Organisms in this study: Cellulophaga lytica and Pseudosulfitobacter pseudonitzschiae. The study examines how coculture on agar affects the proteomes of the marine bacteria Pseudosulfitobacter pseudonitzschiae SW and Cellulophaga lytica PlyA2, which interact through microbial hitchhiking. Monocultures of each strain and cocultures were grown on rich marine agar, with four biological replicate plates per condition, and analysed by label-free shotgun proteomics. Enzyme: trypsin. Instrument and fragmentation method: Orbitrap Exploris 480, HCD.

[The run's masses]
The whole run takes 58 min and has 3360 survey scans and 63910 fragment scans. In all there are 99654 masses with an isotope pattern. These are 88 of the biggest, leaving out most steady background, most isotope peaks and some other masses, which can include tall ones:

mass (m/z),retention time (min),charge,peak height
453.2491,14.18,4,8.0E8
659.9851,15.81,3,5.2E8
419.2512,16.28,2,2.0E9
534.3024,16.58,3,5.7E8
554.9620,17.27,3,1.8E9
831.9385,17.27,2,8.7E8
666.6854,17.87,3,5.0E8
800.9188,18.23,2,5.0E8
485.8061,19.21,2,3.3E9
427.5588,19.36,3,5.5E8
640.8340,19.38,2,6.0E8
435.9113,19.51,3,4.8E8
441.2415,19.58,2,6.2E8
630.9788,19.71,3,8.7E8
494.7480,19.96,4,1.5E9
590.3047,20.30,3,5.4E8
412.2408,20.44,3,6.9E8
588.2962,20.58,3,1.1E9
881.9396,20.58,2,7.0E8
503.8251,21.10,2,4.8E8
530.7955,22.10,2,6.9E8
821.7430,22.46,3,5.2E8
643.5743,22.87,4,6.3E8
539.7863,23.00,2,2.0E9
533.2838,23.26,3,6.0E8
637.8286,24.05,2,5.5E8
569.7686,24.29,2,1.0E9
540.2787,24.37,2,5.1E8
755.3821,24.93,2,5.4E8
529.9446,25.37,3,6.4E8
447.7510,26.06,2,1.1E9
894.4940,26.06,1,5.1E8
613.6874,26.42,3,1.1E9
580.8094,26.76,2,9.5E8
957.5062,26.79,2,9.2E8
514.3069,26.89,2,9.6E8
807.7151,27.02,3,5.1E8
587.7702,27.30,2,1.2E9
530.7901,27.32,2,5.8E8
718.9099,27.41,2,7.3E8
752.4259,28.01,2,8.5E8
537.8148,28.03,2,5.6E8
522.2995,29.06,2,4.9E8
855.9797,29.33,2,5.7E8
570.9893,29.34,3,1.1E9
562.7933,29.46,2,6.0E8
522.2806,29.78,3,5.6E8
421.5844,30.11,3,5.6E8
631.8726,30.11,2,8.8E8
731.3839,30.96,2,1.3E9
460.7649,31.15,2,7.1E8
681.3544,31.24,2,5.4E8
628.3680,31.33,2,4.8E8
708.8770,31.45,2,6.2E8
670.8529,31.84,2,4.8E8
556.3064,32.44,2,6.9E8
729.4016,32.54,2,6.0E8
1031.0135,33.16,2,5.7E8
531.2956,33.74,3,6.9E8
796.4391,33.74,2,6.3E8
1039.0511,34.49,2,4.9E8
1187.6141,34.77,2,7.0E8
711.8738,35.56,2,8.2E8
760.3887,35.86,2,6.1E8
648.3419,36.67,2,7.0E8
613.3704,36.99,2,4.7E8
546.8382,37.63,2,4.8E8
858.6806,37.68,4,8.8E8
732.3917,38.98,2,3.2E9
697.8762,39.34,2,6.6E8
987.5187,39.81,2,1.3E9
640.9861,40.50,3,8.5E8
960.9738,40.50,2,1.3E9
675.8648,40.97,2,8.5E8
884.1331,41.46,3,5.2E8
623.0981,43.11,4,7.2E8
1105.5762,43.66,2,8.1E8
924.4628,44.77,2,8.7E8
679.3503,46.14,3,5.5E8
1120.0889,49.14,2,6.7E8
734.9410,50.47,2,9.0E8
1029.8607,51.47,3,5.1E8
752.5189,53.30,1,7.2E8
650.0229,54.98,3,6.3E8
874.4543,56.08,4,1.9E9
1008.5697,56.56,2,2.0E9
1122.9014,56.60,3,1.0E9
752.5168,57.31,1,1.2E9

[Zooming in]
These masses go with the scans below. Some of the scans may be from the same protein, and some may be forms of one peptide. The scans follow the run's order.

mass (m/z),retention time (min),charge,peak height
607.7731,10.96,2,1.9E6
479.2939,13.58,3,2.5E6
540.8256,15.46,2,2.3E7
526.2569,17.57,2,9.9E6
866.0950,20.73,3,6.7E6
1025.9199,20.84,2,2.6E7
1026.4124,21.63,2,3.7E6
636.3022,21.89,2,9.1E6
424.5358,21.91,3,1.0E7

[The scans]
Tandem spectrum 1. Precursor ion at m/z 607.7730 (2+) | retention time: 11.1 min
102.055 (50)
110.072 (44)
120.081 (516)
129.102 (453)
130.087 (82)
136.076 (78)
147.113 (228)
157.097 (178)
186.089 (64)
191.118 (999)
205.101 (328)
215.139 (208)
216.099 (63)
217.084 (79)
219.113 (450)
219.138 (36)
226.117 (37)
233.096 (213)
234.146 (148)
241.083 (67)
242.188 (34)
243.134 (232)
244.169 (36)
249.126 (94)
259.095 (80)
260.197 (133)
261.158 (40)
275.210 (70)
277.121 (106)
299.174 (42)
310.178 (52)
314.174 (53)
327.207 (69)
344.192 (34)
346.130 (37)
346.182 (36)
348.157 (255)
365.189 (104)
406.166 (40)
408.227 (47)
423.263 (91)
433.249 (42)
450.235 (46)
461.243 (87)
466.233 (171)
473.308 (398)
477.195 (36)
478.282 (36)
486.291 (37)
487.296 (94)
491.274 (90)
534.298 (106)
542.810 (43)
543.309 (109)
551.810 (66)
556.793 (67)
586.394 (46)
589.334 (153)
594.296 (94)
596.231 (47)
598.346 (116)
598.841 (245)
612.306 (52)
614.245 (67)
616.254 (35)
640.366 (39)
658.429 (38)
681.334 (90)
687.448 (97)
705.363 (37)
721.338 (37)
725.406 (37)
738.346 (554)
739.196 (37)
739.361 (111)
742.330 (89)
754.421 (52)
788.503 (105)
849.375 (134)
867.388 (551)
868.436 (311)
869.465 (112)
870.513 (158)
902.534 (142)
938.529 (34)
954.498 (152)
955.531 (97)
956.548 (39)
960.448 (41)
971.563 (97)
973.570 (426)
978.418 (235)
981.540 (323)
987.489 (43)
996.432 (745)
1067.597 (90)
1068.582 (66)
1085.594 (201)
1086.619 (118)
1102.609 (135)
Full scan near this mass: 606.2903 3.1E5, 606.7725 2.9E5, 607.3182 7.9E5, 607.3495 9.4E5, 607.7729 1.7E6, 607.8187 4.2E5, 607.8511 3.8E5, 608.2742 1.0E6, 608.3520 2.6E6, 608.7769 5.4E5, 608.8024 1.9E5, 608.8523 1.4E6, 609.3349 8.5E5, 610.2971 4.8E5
Suggested sequence: AFEEGSQTMSK
Conf.: 0.99
Ion assignments:
147.113: y1
234.146: y2
365.189: y3
466.233: y4
594.296: y5
681.334: y6
738.346: y7
867.388: y8
996.432: y9
219.113: b2
348.157: b3
477.195: b4
129.102: y1-H2O
130.087: y1-NH3
849.375: y8-H2O
978.418: y9-H2O
191.118: a2
102.055: imm(E)
120.081: imm(F)
Probable second peptide in the scan: KNTPDRIELK (2+), giving y2 260.197, b3 344.192, y5 658.429, b8 954.498, y9 1085.594

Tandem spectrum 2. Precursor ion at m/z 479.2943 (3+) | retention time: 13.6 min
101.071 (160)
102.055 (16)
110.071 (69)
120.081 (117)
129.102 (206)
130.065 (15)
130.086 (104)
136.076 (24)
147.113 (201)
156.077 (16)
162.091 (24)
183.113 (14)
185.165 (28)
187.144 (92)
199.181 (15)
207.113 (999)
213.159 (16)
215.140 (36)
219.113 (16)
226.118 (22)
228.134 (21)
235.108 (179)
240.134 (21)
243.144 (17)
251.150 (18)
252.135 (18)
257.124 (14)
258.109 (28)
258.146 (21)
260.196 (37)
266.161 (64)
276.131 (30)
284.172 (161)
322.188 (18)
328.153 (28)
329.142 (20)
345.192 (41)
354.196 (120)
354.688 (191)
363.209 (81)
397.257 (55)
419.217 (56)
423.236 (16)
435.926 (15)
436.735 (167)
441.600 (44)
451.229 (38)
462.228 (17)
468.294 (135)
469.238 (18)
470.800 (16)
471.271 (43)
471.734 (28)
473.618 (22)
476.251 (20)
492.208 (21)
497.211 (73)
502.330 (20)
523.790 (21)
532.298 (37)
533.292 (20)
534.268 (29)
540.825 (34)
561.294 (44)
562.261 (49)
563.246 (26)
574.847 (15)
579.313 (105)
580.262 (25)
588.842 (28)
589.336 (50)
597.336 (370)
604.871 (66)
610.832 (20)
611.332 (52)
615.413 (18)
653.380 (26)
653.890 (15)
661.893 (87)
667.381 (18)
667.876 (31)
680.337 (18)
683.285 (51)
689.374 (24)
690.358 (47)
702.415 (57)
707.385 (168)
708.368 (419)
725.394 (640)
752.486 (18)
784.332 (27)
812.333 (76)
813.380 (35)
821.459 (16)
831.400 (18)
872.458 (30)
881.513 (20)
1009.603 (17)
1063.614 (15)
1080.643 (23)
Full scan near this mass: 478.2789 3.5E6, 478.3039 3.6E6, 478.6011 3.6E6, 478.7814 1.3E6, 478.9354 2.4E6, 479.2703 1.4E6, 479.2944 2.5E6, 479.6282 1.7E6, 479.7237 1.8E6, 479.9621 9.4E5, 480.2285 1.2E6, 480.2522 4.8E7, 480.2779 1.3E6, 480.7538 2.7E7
Suggested sequence: INKAKEHLELLK
Conf.: 0.90
Ion assignments:
147.113: y1
260.196: y2
187.144: y3(2+)
615.413: y5
881.513: y7
1009.603: y8
1080.643: y9
540.825: y9(2+)
604.871: y10(2+)
661.893: y11(2+)
441.600: y11(3+)
228.134: b2
821.459: b7
532.298: b9(2+)
588.842: b10(2+)
129.102: y1-H2O
130.086: y1-NH3
1063.614: y9-NH3
653.380: y11-NH3(2+)
667.381: b6-NH3
523.790: b9-NH3(2+)
473.618: precursor-NH3(3+)
102.055: imm(E)
110.071: imm(H)
Probable second peptide in the scan: SFQEALHK (2+), giving b2 235.108, y2 284.172, y3 397.257, y4 468.294, b4 492.208, b5 563.246, y5 597.336, y6 725.394, y7 872.458

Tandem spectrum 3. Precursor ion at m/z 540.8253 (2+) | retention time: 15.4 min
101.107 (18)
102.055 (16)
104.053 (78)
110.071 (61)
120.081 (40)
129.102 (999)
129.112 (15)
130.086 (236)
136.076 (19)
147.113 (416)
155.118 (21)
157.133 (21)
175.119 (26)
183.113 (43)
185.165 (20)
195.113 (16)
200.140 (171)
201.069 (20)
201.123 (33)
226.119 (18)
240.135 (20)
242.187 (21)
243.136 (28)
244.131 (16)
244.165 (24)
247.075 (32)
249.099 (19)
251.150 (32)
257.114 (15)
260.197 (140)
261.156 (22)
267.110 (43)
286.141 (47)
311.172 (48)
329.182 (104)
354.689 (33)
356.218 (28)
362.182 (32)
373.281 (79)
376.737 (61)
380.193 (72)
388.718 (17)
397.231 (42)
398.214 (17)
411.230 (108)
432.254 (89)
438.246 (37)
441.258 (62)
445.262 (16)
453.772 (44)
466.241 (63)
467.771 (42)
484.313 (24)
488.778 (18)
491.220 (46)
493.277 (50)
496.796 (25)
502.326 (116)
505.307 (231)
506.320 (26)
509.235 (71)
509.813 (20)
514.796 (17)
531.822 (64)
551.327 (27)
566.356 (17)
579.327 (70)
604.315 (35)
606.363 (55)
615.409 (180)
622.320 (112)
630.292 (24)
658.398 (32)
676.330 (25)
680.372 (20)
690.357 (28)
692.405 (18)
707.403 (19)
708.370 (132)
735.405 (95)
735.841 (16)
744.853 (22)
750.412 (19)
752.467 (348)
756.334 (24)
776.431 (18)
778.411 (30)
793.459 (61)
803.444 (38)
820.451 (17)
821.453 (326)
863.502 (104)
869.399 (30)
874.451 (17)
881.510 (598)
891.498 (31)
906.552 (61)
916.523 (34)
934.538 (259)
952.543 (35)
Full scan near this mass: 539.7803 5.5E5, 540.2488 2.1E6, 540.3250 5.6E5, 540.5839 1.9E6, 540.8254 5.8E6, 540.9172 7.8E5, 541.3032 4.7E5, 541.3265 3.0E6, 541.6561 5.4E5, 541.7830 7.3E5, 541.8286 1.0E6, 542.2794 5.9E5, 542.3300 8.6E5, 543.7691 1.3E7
Compared with scan 2, the neutral mass is about 355.23 Da lighter. The peaks in common include that scan's y1, y2, y5 and y7. Shifted by that mass, divided by the ion's charge: scan 2's b7 to 466.241 (b4 here), b9(2+) to 354.689 (b6(2+) here), b10(2+) to 411.230 (b7(2+) here).
Suggested sequence: AKEHLELLK
Conf.: 0.99
Ion assignments:
147.113: y1
260.197: y2
373.281: y3
502.326: y4
615.409: y5
752.467: y6
376.737: y6(2+)
881.510: y7
441.258: y7(2+)
505.307: y8(2+)
200.140: b2
329.182: b3
466.241: b4
579.327: b5
708.370: b6
354.689: b6(2+)
821.453: b7
411.230: b7(2+)
934.538: b8
467.771: b8(2+)
129.102: y1-H2O
130.086: y1-NH3
242.187: y2-H2O
484.313: y4-H2O
863.502: y7-H2O
432.254: y7-H2O(2+)
496.796: y8-NH3(2+)
183.113: b2-NH3
311.172: b3-H2O
690.357: b6-H2O
803.444: b7-H2O
916.523: b8-H2O
438.246: a4
551.327: a5
680.372: a6
793.459: a7
531.822: precursor-H2O(2+)
243.136: internal-LE
249.099: internal-EH-H2O
251.150: internal-HL
267.110: internal-EH
356.218: internal-LEL
362.182: internal-EHL-H2O
380.193: internal-EHL
493.277: internal-HLEL
509.235: internal-EHLE
101.107: imm(K)
102.055: imm(E)
110.071: imm(H)

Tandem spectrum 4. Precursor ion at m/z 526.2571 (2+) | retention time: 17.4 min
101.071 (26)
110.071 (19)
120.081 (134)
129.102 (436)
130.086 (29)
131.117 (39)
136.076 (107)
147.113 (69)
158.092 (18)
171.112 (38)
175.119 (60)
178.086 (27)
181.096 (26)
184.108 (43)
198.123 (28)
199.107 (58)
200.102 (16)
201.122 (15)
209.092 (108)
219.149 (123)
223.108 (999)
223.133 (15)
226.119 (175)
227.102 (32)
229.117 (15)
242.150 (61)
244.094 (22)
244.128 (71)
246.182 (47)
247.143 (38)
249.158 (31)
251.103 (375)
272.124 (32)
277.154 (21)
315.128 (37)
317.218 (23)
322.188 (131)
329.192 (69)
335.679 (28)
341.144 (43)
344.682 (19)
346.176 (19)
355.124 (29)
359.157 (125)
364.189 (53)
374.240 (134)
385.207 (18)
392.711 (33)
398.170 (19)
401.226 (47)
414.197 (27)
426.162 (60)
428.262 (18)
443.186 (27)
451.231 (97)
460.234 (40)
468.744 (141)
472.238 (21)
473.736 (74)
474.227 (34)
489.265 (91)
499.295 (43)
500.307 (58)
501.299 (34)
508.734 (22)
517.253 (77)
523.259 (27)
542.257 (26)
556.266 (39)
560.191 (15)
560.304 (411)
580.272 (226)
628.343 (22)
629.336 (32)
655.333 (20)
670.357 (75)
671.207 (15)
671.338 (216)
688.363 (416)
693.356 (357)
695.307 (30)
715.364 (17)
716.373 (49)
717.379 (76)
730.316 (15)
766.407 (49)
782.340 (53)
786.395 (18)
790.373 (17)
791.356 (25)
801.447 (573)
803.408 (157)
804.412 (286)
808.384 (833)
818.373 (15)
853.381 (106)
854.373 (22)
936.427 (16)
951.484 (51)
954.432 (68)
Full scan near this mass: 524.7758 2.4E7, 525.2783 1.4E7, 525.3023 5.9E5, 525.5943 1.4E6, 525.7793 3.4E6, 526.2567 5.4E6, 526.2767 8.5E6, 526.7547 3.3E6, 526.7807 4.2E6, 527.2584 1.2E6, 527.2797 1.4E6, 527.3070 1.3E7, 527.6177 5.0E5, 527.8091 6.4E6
Suggested sequence: DKDLEEFR
Conf.: 0.99
Ion assignments:
175.119: y1
322.188: y2
451.231: y3
580.272: y4
693.356: y5
808.384: y6
468.744: y7(2+)
244.128: b2
359.157: b3
472.238: b4
158.092: y1-NH3
790.373: y6-H2O
791.356: y6-NH3
460.234: y7-NH3(2+)
226.119: b2-H2O
227.102: b2-NH3
341.144: b3-H2O
517.253: precursor-H2O(2+)
120.081: imm(F)

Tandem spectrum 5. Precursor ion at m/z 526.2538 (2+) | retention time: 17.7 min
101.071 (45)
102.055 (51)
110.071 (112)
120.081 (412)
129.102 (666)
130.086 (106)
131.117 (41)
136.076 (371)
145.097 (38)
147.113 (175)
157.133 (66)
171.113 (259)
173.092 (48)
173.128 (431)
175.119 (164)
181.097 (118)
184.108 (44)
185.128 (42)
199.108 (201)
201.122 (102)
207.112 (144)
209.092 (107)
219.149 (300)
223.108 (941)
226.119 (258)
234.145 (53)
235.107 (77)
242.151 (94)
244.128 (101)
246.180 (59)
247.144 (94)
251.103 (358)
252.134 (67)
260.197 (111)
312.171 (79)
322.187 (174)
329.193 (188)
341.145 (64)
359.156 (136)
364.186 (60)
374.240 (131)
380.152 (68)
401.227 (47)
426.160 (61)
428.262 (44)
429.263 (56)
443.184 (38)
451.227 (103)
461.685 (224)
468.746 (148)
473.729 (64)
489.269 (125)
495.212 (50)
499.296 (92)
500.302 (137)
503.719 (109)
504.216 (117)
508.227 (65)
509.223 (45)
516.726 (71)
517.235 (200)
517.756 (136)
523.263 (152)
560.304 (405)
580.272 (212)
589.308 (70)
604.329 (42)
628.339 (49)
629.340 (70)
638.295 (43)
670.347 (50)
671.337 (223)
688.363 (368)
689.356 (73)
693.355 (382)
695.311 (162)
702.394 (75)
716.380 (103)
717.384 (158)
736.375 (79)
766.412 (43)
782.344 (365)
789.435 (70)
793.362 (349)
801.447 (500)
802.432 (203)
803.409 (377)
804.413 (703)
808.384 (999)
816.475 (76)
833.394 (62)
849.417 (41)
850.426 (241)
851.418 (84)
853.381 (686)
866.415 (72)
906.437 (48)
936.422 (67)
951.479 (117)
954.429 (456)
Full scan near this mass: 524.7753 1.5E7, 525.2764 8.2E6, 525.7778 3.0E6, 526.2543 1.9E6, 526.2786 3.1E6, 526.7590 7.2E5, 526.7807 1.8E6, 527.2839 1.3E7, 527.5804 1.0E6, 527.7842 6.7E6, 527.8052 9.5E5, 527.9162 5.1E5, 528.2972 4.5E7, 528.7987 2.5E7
Same precursor as scan 4 and at about the same time. The peaks in common include scan 4's b3, y1, y2, y3, y4, y5, y6 and y7(2+).
Suggested sequence: DKDLEEFR
Conf.: 0.90
Ion assignments:
175.119: y1
322.187: y2
451.227: y3
580.272: y4
693.355: y5
808.384: y6
468.746: y7(2+)
244.128: b2
359.156: b3
226.119: b2-H2O
341.145: b3-H2O
102.055: imm(E)
120.081: imm(F)

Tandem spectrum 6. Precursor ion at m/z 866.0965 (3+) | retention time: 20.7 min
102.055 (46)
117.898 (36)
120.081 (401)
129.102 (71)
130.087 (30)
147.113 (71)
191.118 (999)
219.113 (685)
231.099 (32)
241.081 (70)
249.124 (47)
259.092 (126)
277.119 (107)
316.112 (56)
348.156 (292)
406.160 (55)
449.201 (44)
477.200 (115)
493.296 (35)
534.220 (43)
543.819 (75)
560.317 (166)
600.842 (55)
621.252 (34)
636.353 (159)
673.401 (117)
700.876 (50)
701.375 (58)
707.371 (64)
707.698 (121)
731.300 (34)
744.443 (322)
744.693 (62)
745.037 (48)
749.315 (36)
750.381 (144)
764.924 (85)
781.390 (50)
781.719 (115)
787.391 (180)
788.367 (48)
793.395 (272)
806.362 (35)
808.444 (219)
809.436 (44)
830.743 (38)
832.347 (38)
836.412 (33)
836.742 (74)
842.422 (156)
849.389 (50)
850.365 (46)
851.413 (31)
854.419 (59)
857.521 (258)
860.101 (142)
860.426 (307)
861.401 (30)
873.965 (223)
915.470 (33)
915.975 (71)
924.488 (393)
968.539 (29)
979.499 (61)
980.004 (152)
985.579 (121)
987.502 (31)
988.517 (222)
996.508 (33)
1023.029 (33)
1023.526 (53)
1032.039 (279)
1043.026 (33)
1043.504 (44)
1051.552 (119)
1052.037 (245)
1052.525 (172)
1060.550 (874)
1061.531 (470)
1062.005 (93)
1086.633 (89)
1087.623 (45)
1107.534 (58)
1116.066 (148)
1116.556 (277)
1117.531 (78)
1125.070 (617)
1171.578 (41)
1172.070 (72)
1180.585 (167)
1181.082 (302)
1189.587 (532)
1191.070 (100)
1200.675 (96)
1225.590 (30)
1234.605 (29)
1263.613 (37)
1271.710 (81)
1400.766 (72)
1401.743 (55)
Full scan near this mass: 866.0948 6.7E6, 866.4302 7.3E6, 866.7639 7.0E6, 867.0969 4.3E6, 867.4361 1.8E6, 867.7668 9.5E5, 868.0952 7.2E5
Relative to scan 1, the neutral mass is about 1381.74 Da heavier. Recurring here: that scan's b2, b3, b4 and y1.
Suggested sequence: AFEEGSQTMSKEANTQLAIRQEK
Conf.: 0.99
Ion assignments:
147.113: y1
560.317: y4
673.401: y5
744.443: y6
857.521: y7
985.579: y8
493.296: y8(2+)
1086.633: y9
543.819: y9(2+)
1200.675: y10
600.842: y10(2+)
1271.710: y11
636.353: y11(2+)
1400.766: y12
700.876: y12(2+)
764.924: y13(2+)
808.444: y14(2+)
873.965: y15(2+)
924.488: y16(2+)
988.517: y17(2+)
1032.039: y18(2+)
1060.550: y19(2+)
1125.070: y20(2+)
750.381: y20(3+)
1189.587: y21(2+)
793.395: y21(3+)
842.422: y22(3+)
219.113: b2
348.156: b3
477.200: b4
534.220: b5
621.252: b6
749.315: b7
850.365: b8
806.362: b15(2+)
1225.590: b22(2+)
129.102: y1-H2O
130.087: y1-NH3
915.470: y16-H2O(2+)
915.975: y16-NH3(2+)
979.499: y17-H2O(2+)
980.004: y17-NH3(2+)
1023.029: y18-H2O(2+)
1023.526: y18-NH3(2+)
1051.552: y19-H2O(2+)
1052.037: y19-NH3(2+)
1116.066: y20-H2O(2+)
1116.556: y20-NH3(2+)
1180.585: y21-H2O(2+)
1181.082: y21-NH3(2+)
731.300: b7-H2O
832.347: b8-H2O
191.118: a2
449.201: a4
860.101: precursor-H2O(3+)
860.426: precursor-NH3(3+)
231.099: internal-EE-CO
241.081: internal-EE-H2O
249.124: internal-FE-CO
259.092: internal-EE
277.119: internal-FE
316.112: internal-EEG
406.160: internal-FEE
102.055: imm(E)
120.081: imm(F)
701.375: y12(2+) 13C

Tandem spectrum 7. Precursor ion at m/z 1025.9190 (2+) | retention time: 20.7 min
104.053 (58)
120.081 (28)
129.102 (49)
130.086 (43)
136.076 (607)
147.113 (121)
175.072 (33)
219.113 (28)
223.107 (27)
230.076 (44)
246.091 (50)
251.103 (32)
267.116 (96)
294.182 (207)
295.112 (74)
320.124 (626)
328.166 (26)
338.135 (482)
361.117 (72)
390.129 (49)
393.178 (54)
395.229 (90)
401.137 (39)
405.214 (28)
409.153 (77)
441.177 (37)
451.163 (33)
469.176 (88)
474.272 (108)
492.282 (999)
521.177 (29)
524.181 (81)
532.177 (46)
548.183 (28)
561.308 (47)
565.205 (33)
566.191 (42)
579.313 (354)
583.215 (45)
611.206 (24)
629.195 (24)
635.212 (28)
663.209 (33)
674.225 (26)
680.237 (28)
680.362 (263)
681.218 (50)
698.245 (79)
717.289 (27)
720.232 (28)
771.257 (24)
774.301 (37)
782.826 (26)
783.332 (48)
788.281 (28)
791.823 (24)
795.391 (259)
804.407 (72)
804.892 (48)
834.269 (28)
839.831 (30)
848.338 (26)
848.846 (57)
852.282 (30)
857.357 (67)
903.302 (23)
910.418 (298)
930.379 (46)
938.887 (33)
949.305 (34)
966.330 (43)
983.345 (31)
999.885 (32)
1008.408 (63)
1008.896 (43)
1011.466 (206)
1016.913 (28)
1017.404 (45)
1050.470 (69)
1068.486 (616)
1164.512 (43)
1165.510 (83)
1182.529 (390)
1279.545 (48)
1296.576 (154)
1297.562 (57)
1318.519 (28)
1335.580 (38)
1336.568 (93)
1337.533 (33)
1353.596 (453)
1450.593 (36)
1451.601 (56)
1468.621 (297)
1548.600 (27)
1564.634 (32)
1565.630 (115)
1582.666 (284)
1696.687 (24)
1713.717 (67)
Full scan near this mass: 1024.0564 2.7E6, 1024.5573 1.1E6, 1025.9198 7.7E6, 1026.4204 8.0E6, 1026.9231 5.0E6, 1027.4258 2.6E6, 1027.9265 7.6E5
Suggested sequence: SSYMNDGNNGTDDTSPTFK
Conf.: 0.99
Ion assignments:
147.113: y1
294.182: y2
395.229: y3
492.282: y4
579.313: y5
680.362: y6
795.391: y7
910.418: y8
1011.466: y9
1068.486: y10
1182.529: y11
1296.576: y12
1353.596: y13
1468.621: y14
1582.666: y15
1713.717: y16
857.357: y16(2+)
938.887: y17(2+)
175.072: b2
338.135: b3
469.176: b4
583.215: b5
698.245: b6
983.345: b9
129.102: y1-H2O
130.086: y1-NH3
474.272: y4-H2O
561.308: y5-H2O
1050.470: y10-H2O
1164.512: y11-H2O
1165.510: y11-NH3
1279.545: y12-NH3
1335.580: y13-H2O
1336.568: y13-NH3
1451.601: y14-NH3
1565.630: y15-NH3
782.826: y15-H2O(2+)
1696.687: y16-NH3
848.846: y16-NH3(2+)
930.379: y17-NH3(2+)
320.124: b3-H2O
451.163: b4-H2O
565.205: b5-H2O
566.191: b5-NH3
680.237: b6-H2O
681.218: b6-NH3
852.282: b8-NH3
966.330: b9-NH3
1016.913: precursor-H2O(2+)
1017.404: precursor-NH3(2+)
223.107: internal-SY-CO
230.076: internal-ND
246.091: internal-MN
251.103: internal-SY
267.116: internal-YM-CO
295.112: internal-YM
361.117: internal-MND
409.153: internal-YMN
524.181: internal-YMND
104.053: imm(M)
120.081: imm(F)
136.076: imm(Y)

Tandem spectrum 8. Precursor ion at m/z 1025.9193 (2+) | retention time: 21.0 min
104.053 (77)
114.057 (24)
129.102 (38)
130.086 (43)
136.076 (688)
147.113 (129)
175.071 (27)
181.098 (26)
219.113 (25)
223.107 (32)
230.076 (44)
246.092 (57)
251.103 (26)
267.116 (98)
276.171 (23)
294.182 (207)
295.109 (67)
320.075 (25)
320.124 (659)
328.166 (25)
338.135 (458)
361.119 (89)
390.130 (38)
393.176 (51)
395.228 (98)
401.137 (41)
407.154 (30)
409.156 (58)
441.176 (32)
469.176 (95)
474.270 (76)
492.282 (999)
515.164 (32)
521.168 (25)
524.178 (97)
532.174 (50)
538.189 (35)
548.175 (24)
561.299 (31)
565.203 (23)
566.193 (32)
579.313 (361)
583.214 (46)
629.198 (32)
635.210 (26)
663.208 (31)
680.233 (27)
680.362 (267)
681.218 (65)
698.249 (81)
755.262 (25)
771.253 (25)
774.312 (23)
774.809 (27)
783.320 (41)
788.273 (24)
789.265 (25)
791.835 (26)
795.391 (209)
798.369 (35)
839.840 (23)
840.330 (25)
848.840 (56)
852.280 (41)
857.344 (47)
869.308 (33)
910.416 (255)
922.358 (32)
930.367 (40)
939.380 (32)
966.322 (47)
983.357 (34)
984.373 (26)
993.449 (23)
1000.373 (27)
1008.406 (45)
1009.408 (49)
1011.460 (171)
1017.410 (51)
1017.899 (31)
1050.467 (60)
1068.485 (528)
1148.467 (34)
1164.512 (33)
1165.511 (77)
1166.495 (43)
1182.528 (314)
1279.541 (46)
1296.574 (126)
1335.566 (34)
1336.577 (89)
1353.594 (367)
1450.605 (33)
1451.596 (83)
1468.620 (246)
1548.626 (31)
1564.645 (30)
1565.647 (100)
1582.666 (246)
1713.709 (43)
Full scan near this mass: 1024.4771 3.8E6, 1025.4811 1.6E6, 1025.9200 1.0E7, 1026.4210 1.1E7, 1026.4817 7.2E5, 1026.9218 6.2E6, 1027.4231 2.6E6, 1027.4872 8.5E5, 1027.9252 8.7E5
Same precursor as scan 7 and at about the same time. The peaks in common include that scan's y9, y10, y11, y12, y13, y14, y15 and y16.
Suggested sequence: SSYMNDGNNGTDDTSPTFK
Conf.: 0.99
Ion assignments:
147.113: y1
294.182: y2
395.228: y3
492.282: y4
579.313: y5
680.362: y6
795.391: y7
910.416: y8
1011.460: y9
1068.485: y10
1182.528: y11
1296.574: y12
1353.594: y13
1468.620: y14
1582.666: y15
791.835: y15(2+)
1713.709: y16
175.071: b2
338.135: b3
469.176: b4
583.214: b5
698.249: b6
755.262: b7
869.308: b8
983.357: b9
129.102: y1-H2O
130.086: y1-NH3
276.171: y2-H2O
474.270: y4-H2O
561.299: y5-H2O
993.449: y9-H2O
1050.467: y10-H2O
1164.512: y11-H2O
1165.511: y11-NH3
1279.541: y12-NH3
1336.577: y13-NH3
1450.605: y14-H2O
1451.596: y14-NH3
1564.645: y15-H2O
1565.647: y15-NH3
783.320: y15-NH3(2+)
848.840: y16-NH3(2+)
930.367: y17-NH3(2+)
320.124: b3-H2O
565.203: b5-H2O
566.193: b5-NH3
680.233: b6-H2O
681.218: b6-NH3
852.280: b8-NH3
966.322: b9-NH3
1017.410: precursor-NH3(2+)
223.107: internal-SY-CO
230.076: internal-ND
246.092: internal-MN
251.103: internal-SY
267.116: internal-YM-CO
295.109: internal-YM
361.119: internal-MND
409.156: internal-YMN
524.178: internal-YMND
104.053: imm(M)
136.076: imm(Y)

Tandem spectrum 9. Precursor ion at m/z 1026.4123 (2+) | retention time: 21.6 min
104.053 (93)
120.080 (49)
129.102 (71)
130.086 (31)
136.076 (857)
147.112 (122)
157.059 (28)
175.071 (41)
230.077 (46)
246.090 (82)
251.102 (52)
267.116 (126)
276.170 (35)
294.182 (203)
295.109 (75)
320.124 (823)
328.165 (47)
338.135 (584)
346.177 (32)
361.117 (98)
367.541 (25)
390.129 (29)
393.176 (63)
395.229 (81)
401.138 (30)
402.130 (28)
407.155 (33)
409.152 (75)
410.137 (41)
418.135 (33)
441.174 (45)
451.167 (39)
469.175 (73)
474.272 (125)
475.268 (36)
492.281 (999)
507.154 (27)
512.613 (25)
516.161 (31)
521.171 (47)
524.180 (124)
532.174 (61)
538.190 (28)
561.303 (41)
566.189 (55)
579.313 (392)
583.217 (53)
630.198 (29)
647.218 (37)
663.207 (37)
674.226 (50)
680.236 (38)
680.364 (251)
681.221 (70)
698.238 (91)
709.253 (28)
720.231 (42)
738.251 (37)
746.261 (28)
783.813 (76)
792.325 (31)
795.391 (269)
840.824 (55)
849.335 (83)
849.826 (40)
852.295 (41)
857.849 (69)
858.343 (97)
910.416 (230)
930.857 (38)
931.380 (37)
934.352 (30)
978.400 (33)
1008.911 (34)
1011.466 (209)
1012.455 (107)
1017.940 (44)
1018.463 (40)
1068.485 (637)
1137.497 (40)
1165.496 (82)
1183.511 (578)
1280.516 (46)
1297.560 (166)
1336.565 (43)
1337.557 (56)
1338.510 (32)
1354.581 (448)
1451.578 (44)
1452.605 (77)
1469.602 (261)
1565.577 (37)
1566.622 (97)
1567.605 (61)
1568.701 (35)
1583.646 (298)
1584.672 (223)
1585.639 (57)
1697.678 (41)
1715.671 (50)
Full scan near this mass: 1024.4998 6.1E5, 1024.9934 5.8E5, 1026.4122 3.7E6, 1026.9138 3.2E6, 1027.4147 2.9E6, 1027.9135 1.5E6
Against scan 8, this peptide measures about 0.99 Da heavier. Shared peaks include scan 8's y3, y4, y5, y6, y7, y8, y9 and y10. Shifted by that mass: that scan's y11 to 1183.511, y12 to 1297.560, y13 to 1354.581, y14 to 1469.602, y15 to 1583.646.
Suggested sequence: SSYMNDGNN[Deamidated]GTDDTSPTFK
Conf.: 0.99
Ion assignments:
147.112: y1
294.182: y2
395.229: y3
492.281: y4
579.313: y5
680.364: y6
795.391: y7
910.416: y8
1011.466: y9
1068.485: y10
1183.511: y11
1297.560: y12
1354.581: y13
1469.602: y14
1583.646: y15
792.325: y15(2+)
857.849: y16(2+)
175.071: b2
338.135: b3
469.175: b4
583.217: b5
698.238: b6
129.102: y1-H2O
130.086: y1-NH3
276.170: y2-H2O
474.272: y4-H2O
561.303: y5-H2O
1165.496: y11-H2O
1280.516: y12-NH3
1336.565: y13-H2O
1337.557: y13-NH3
1451.578: y14-H2O
1566.622: y15-NH3
783.813: y15-NH3(2+)
1697.678: y16-NH3
849.335: y16-NH3(2+)
930.857: y17-NH3(2+)
157.059: b2-H2O
320.124: b3-H2O
451.167: b4-H2O
566.189: b5-NH3
680.236: b6-H2O
681.221: b6-NH3
230.077: internal-ND
246.090: internal-MN
251.102: internal-SY
267.116: internal-YM-CO
295.109: internal-YM
328.165: internal-PTF-H2O
346.177: internal-PTF
361.117: internal-MND
409.152: internal-YMN
524.180: internal-YMND
104.053: imm(M)
120.080: imm(F)
136.076: imm(Y)
858.343: y16(2+) 13C

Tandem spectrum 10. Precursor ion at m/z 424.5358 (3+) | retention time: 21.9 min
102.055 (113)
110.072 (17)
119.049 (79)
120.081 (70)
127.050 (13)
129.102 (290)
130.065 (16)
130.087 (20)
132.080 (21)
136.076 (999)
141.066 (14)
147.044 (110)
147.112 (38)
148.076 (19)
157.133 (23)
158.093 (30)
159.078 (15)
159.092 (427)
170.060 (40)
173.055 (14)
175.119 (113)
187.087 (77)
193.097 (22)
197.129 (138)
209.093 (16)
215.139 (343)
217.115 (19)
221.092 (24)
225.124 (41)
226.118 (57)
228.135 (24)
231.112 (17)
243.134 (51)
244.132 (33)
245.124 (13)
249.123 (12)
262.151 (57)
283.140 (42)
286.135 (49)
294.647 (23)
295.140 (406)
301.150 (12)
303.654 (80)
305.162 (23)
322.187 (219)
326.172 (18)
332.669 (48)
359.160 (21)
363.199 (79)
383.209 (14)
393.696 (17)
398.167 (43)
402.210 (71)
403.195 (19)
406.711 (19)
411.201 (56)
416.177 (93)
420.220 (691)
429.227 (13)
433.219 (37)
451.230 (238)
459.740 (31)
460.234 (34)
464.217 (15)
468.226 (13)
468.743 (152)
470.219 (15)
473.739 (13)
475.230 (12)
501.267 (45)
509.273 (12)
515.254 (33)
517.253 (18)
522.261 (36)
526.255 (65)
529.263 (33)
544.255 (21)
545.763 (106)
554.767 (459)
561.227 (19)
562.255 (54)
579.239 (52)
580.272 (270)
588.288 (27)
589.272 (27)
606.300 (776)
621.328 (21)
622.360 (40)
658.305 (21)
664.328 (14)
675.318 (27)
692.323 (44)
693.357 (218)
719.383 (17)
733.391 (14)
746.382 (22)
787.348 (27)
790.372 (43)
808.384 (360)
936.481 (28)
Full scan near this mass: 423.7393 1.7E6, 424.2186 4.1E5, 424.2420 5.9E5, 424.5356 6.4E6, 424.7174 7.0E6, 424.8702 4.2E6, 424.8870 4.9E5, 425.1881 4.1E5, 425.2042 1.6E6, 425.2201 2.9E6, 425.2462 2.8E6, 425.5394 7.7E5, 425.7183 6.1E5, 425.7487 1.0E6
Compared with scan 4, this peptide measures about 220.09 Da heavier. Recurring here: scan 4's y1, y2, y3, y4, y5, y6 and y7(2+). Shifted by that mass: that scan's b2 to 464.217 (b4 here), b3 to 579.239 (b5 here), b4 to 692.323 (b6 here).
Suggested sequence: YGDKDLEEFR
Conf.: 0.99
Ion assignments:
175.119: y1
322.187: y2
451.230: y3
226.118: y3(2+)
580.272: y4
693.357: y5
808.384: y6
936.481: y7
468.743: y7(2+)
526.255: y8(2+)
554.767: y9(2+)
221.092: b2
464.217: b4
579.239: b5
692.323: b6
158.093: y1-NH3
305.162: y2-NH3
433.219: y3-H2O
217.115: y3-H2O(2+)
790.372: y6-H2O
459.740: y7-H2O(2+)
460.234: y7-NH3(2+)
517.253: y8-H2O(2+)
545.763: y9-H2O(2+)
561.227: b5-H2O
193.097: a2
664.328: a6
173.055: internal-GD
301.150: internal-GDK
416.177: internal-GDKD
102.055: imm(E)
120.081: imm(F)
136.076: imm(Y)
Probable second peptide in the scan: ELWGTSR (2+), giving b2 243.134, y2 262.151, y3 363.199, y4 420.220, y5 606.300, y6 719.383

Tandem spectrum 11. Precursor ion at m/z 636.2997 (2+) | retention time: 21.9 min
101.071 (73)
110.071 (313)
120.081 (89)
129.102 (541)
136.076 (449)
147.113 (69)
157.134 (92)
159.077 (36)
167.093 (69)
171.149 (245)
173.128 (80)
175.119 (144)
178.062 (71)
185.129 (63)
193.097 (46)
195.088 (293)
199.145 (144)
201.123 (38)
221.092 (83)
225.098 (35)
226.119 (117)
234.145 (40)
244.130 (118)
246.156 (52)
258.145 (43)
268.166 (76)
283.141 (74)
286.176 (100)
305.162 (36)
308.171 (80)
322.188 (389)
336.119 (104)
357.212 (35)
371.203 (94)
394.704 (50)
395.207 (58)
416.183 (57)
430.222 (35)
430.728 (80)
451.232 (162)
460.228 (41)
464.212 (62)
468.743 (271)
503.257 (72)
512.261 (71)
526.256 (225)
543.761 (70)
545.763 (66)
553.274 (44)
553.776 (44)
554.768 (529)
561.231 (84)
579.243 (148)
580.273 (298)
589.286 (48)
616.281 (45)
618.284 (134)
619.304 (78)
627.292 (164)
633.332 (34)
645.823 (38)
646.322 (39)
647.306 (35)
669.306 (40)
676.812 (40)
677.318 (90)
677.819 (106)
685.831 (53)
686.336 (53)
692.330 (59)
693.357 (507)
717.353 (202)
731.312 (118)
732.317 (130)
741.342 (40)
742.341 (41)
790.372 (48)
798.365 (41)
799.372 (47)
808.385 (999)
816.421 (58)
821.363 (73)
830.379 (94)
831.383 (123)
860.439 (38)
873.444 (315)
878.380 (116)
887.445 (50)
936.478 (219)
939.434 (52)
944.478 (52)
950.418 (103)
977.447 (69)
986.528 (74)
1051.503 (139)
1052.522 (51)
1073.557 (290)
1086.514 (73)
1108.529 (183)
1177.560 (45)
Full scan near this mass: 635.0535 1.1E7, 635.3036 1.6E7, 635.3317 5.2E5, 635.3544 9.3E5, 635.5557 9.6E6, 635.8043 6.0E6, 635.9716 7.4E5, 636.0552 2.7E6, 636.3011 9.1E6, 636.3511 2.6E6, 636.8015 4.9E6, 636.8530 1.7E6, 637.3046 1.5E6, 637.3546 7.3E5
The same neutral mass as scan 10, at another charge and at about the same time. Shared peaks include scan 10's y3, y4, y5, y6, y7, y7(2+), y8(2+) and y9(2+).
Suggested sequence: YGDKDLEEFR
Conf.: 0.99
Ion assignments:
175.119: y1
322.188: y2
451.232: y3
580.273: y4
693.357: y5
808.385: y6
936.478: y7
468.743: y7(2+)
1051.503: y8
526.256: y8(2+)
1108.529: y9
554.768: y9(2+)
221.092: b2
336.119: b3
464.212: b4
579.243: b5
692.330: b6
821.363: b7
950.418: b8
305.162: y2-NH3
790.372: y6-H2O
460.228: y7-NH3(2+)
545.763: y9-H2O(2+)
561.231: b5-H2O
193.097: a2
627.292: precursor-H2O(2+)
244.130: internal-DK
357.212: internal-KDL
120.081: imm(F)
136.076: imm(Y)
Probable second peptide in the scan: VVSLGVVDNQNK (2+), giving y1 147.113, b2 199.145, b3 286.176, y4 503.257, y5 618.284, y6 717.353, y7 816.421, y8 873.444, y9 986.528, y10 1073.557

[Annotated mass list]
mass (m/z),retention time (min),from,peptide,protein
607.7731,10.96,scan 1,AFEEGSQTMSK,Putative regulatory protein (F0REU5)
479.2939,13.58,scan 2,INKAKEHLELLK,Putative regulatory protein (F0REU5)
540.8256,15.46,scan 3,AKEHLELLK,Putative regulatory protein (F0REU5)
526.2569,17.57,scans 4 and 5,DKDLEEFR,Putative regulatory protein (F0REU5)
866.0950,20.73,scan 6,AFEEGSQTMSKEANTQLAIRQEK,Putative regulatory protein (F0REU5)
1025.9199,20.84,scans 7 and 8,SSYMNDGNNGTDDTSPTFK,Putative regulatory protein (F0REU5)
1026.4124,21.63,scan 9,SSYMNDGNN[Deamidated]GTDDTSPTFK,Putative regulatory protein (F0REU5)
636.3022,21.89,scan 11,YGDKDLEEFR,Putative regulatory protein (F0REU5)
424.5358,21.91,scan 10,YGDKDLEEFR,Putative regulatory protein (F0REU5)

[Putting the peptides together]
- Scans 1, 2, 3, 4, 5, 6, 7, 8, 9, 10 and 11: 7 peptides of Putative regulatory protein (Celly_1071, F0REU5). These scans cover residues 9-18 and 25-78 of its 127 residues.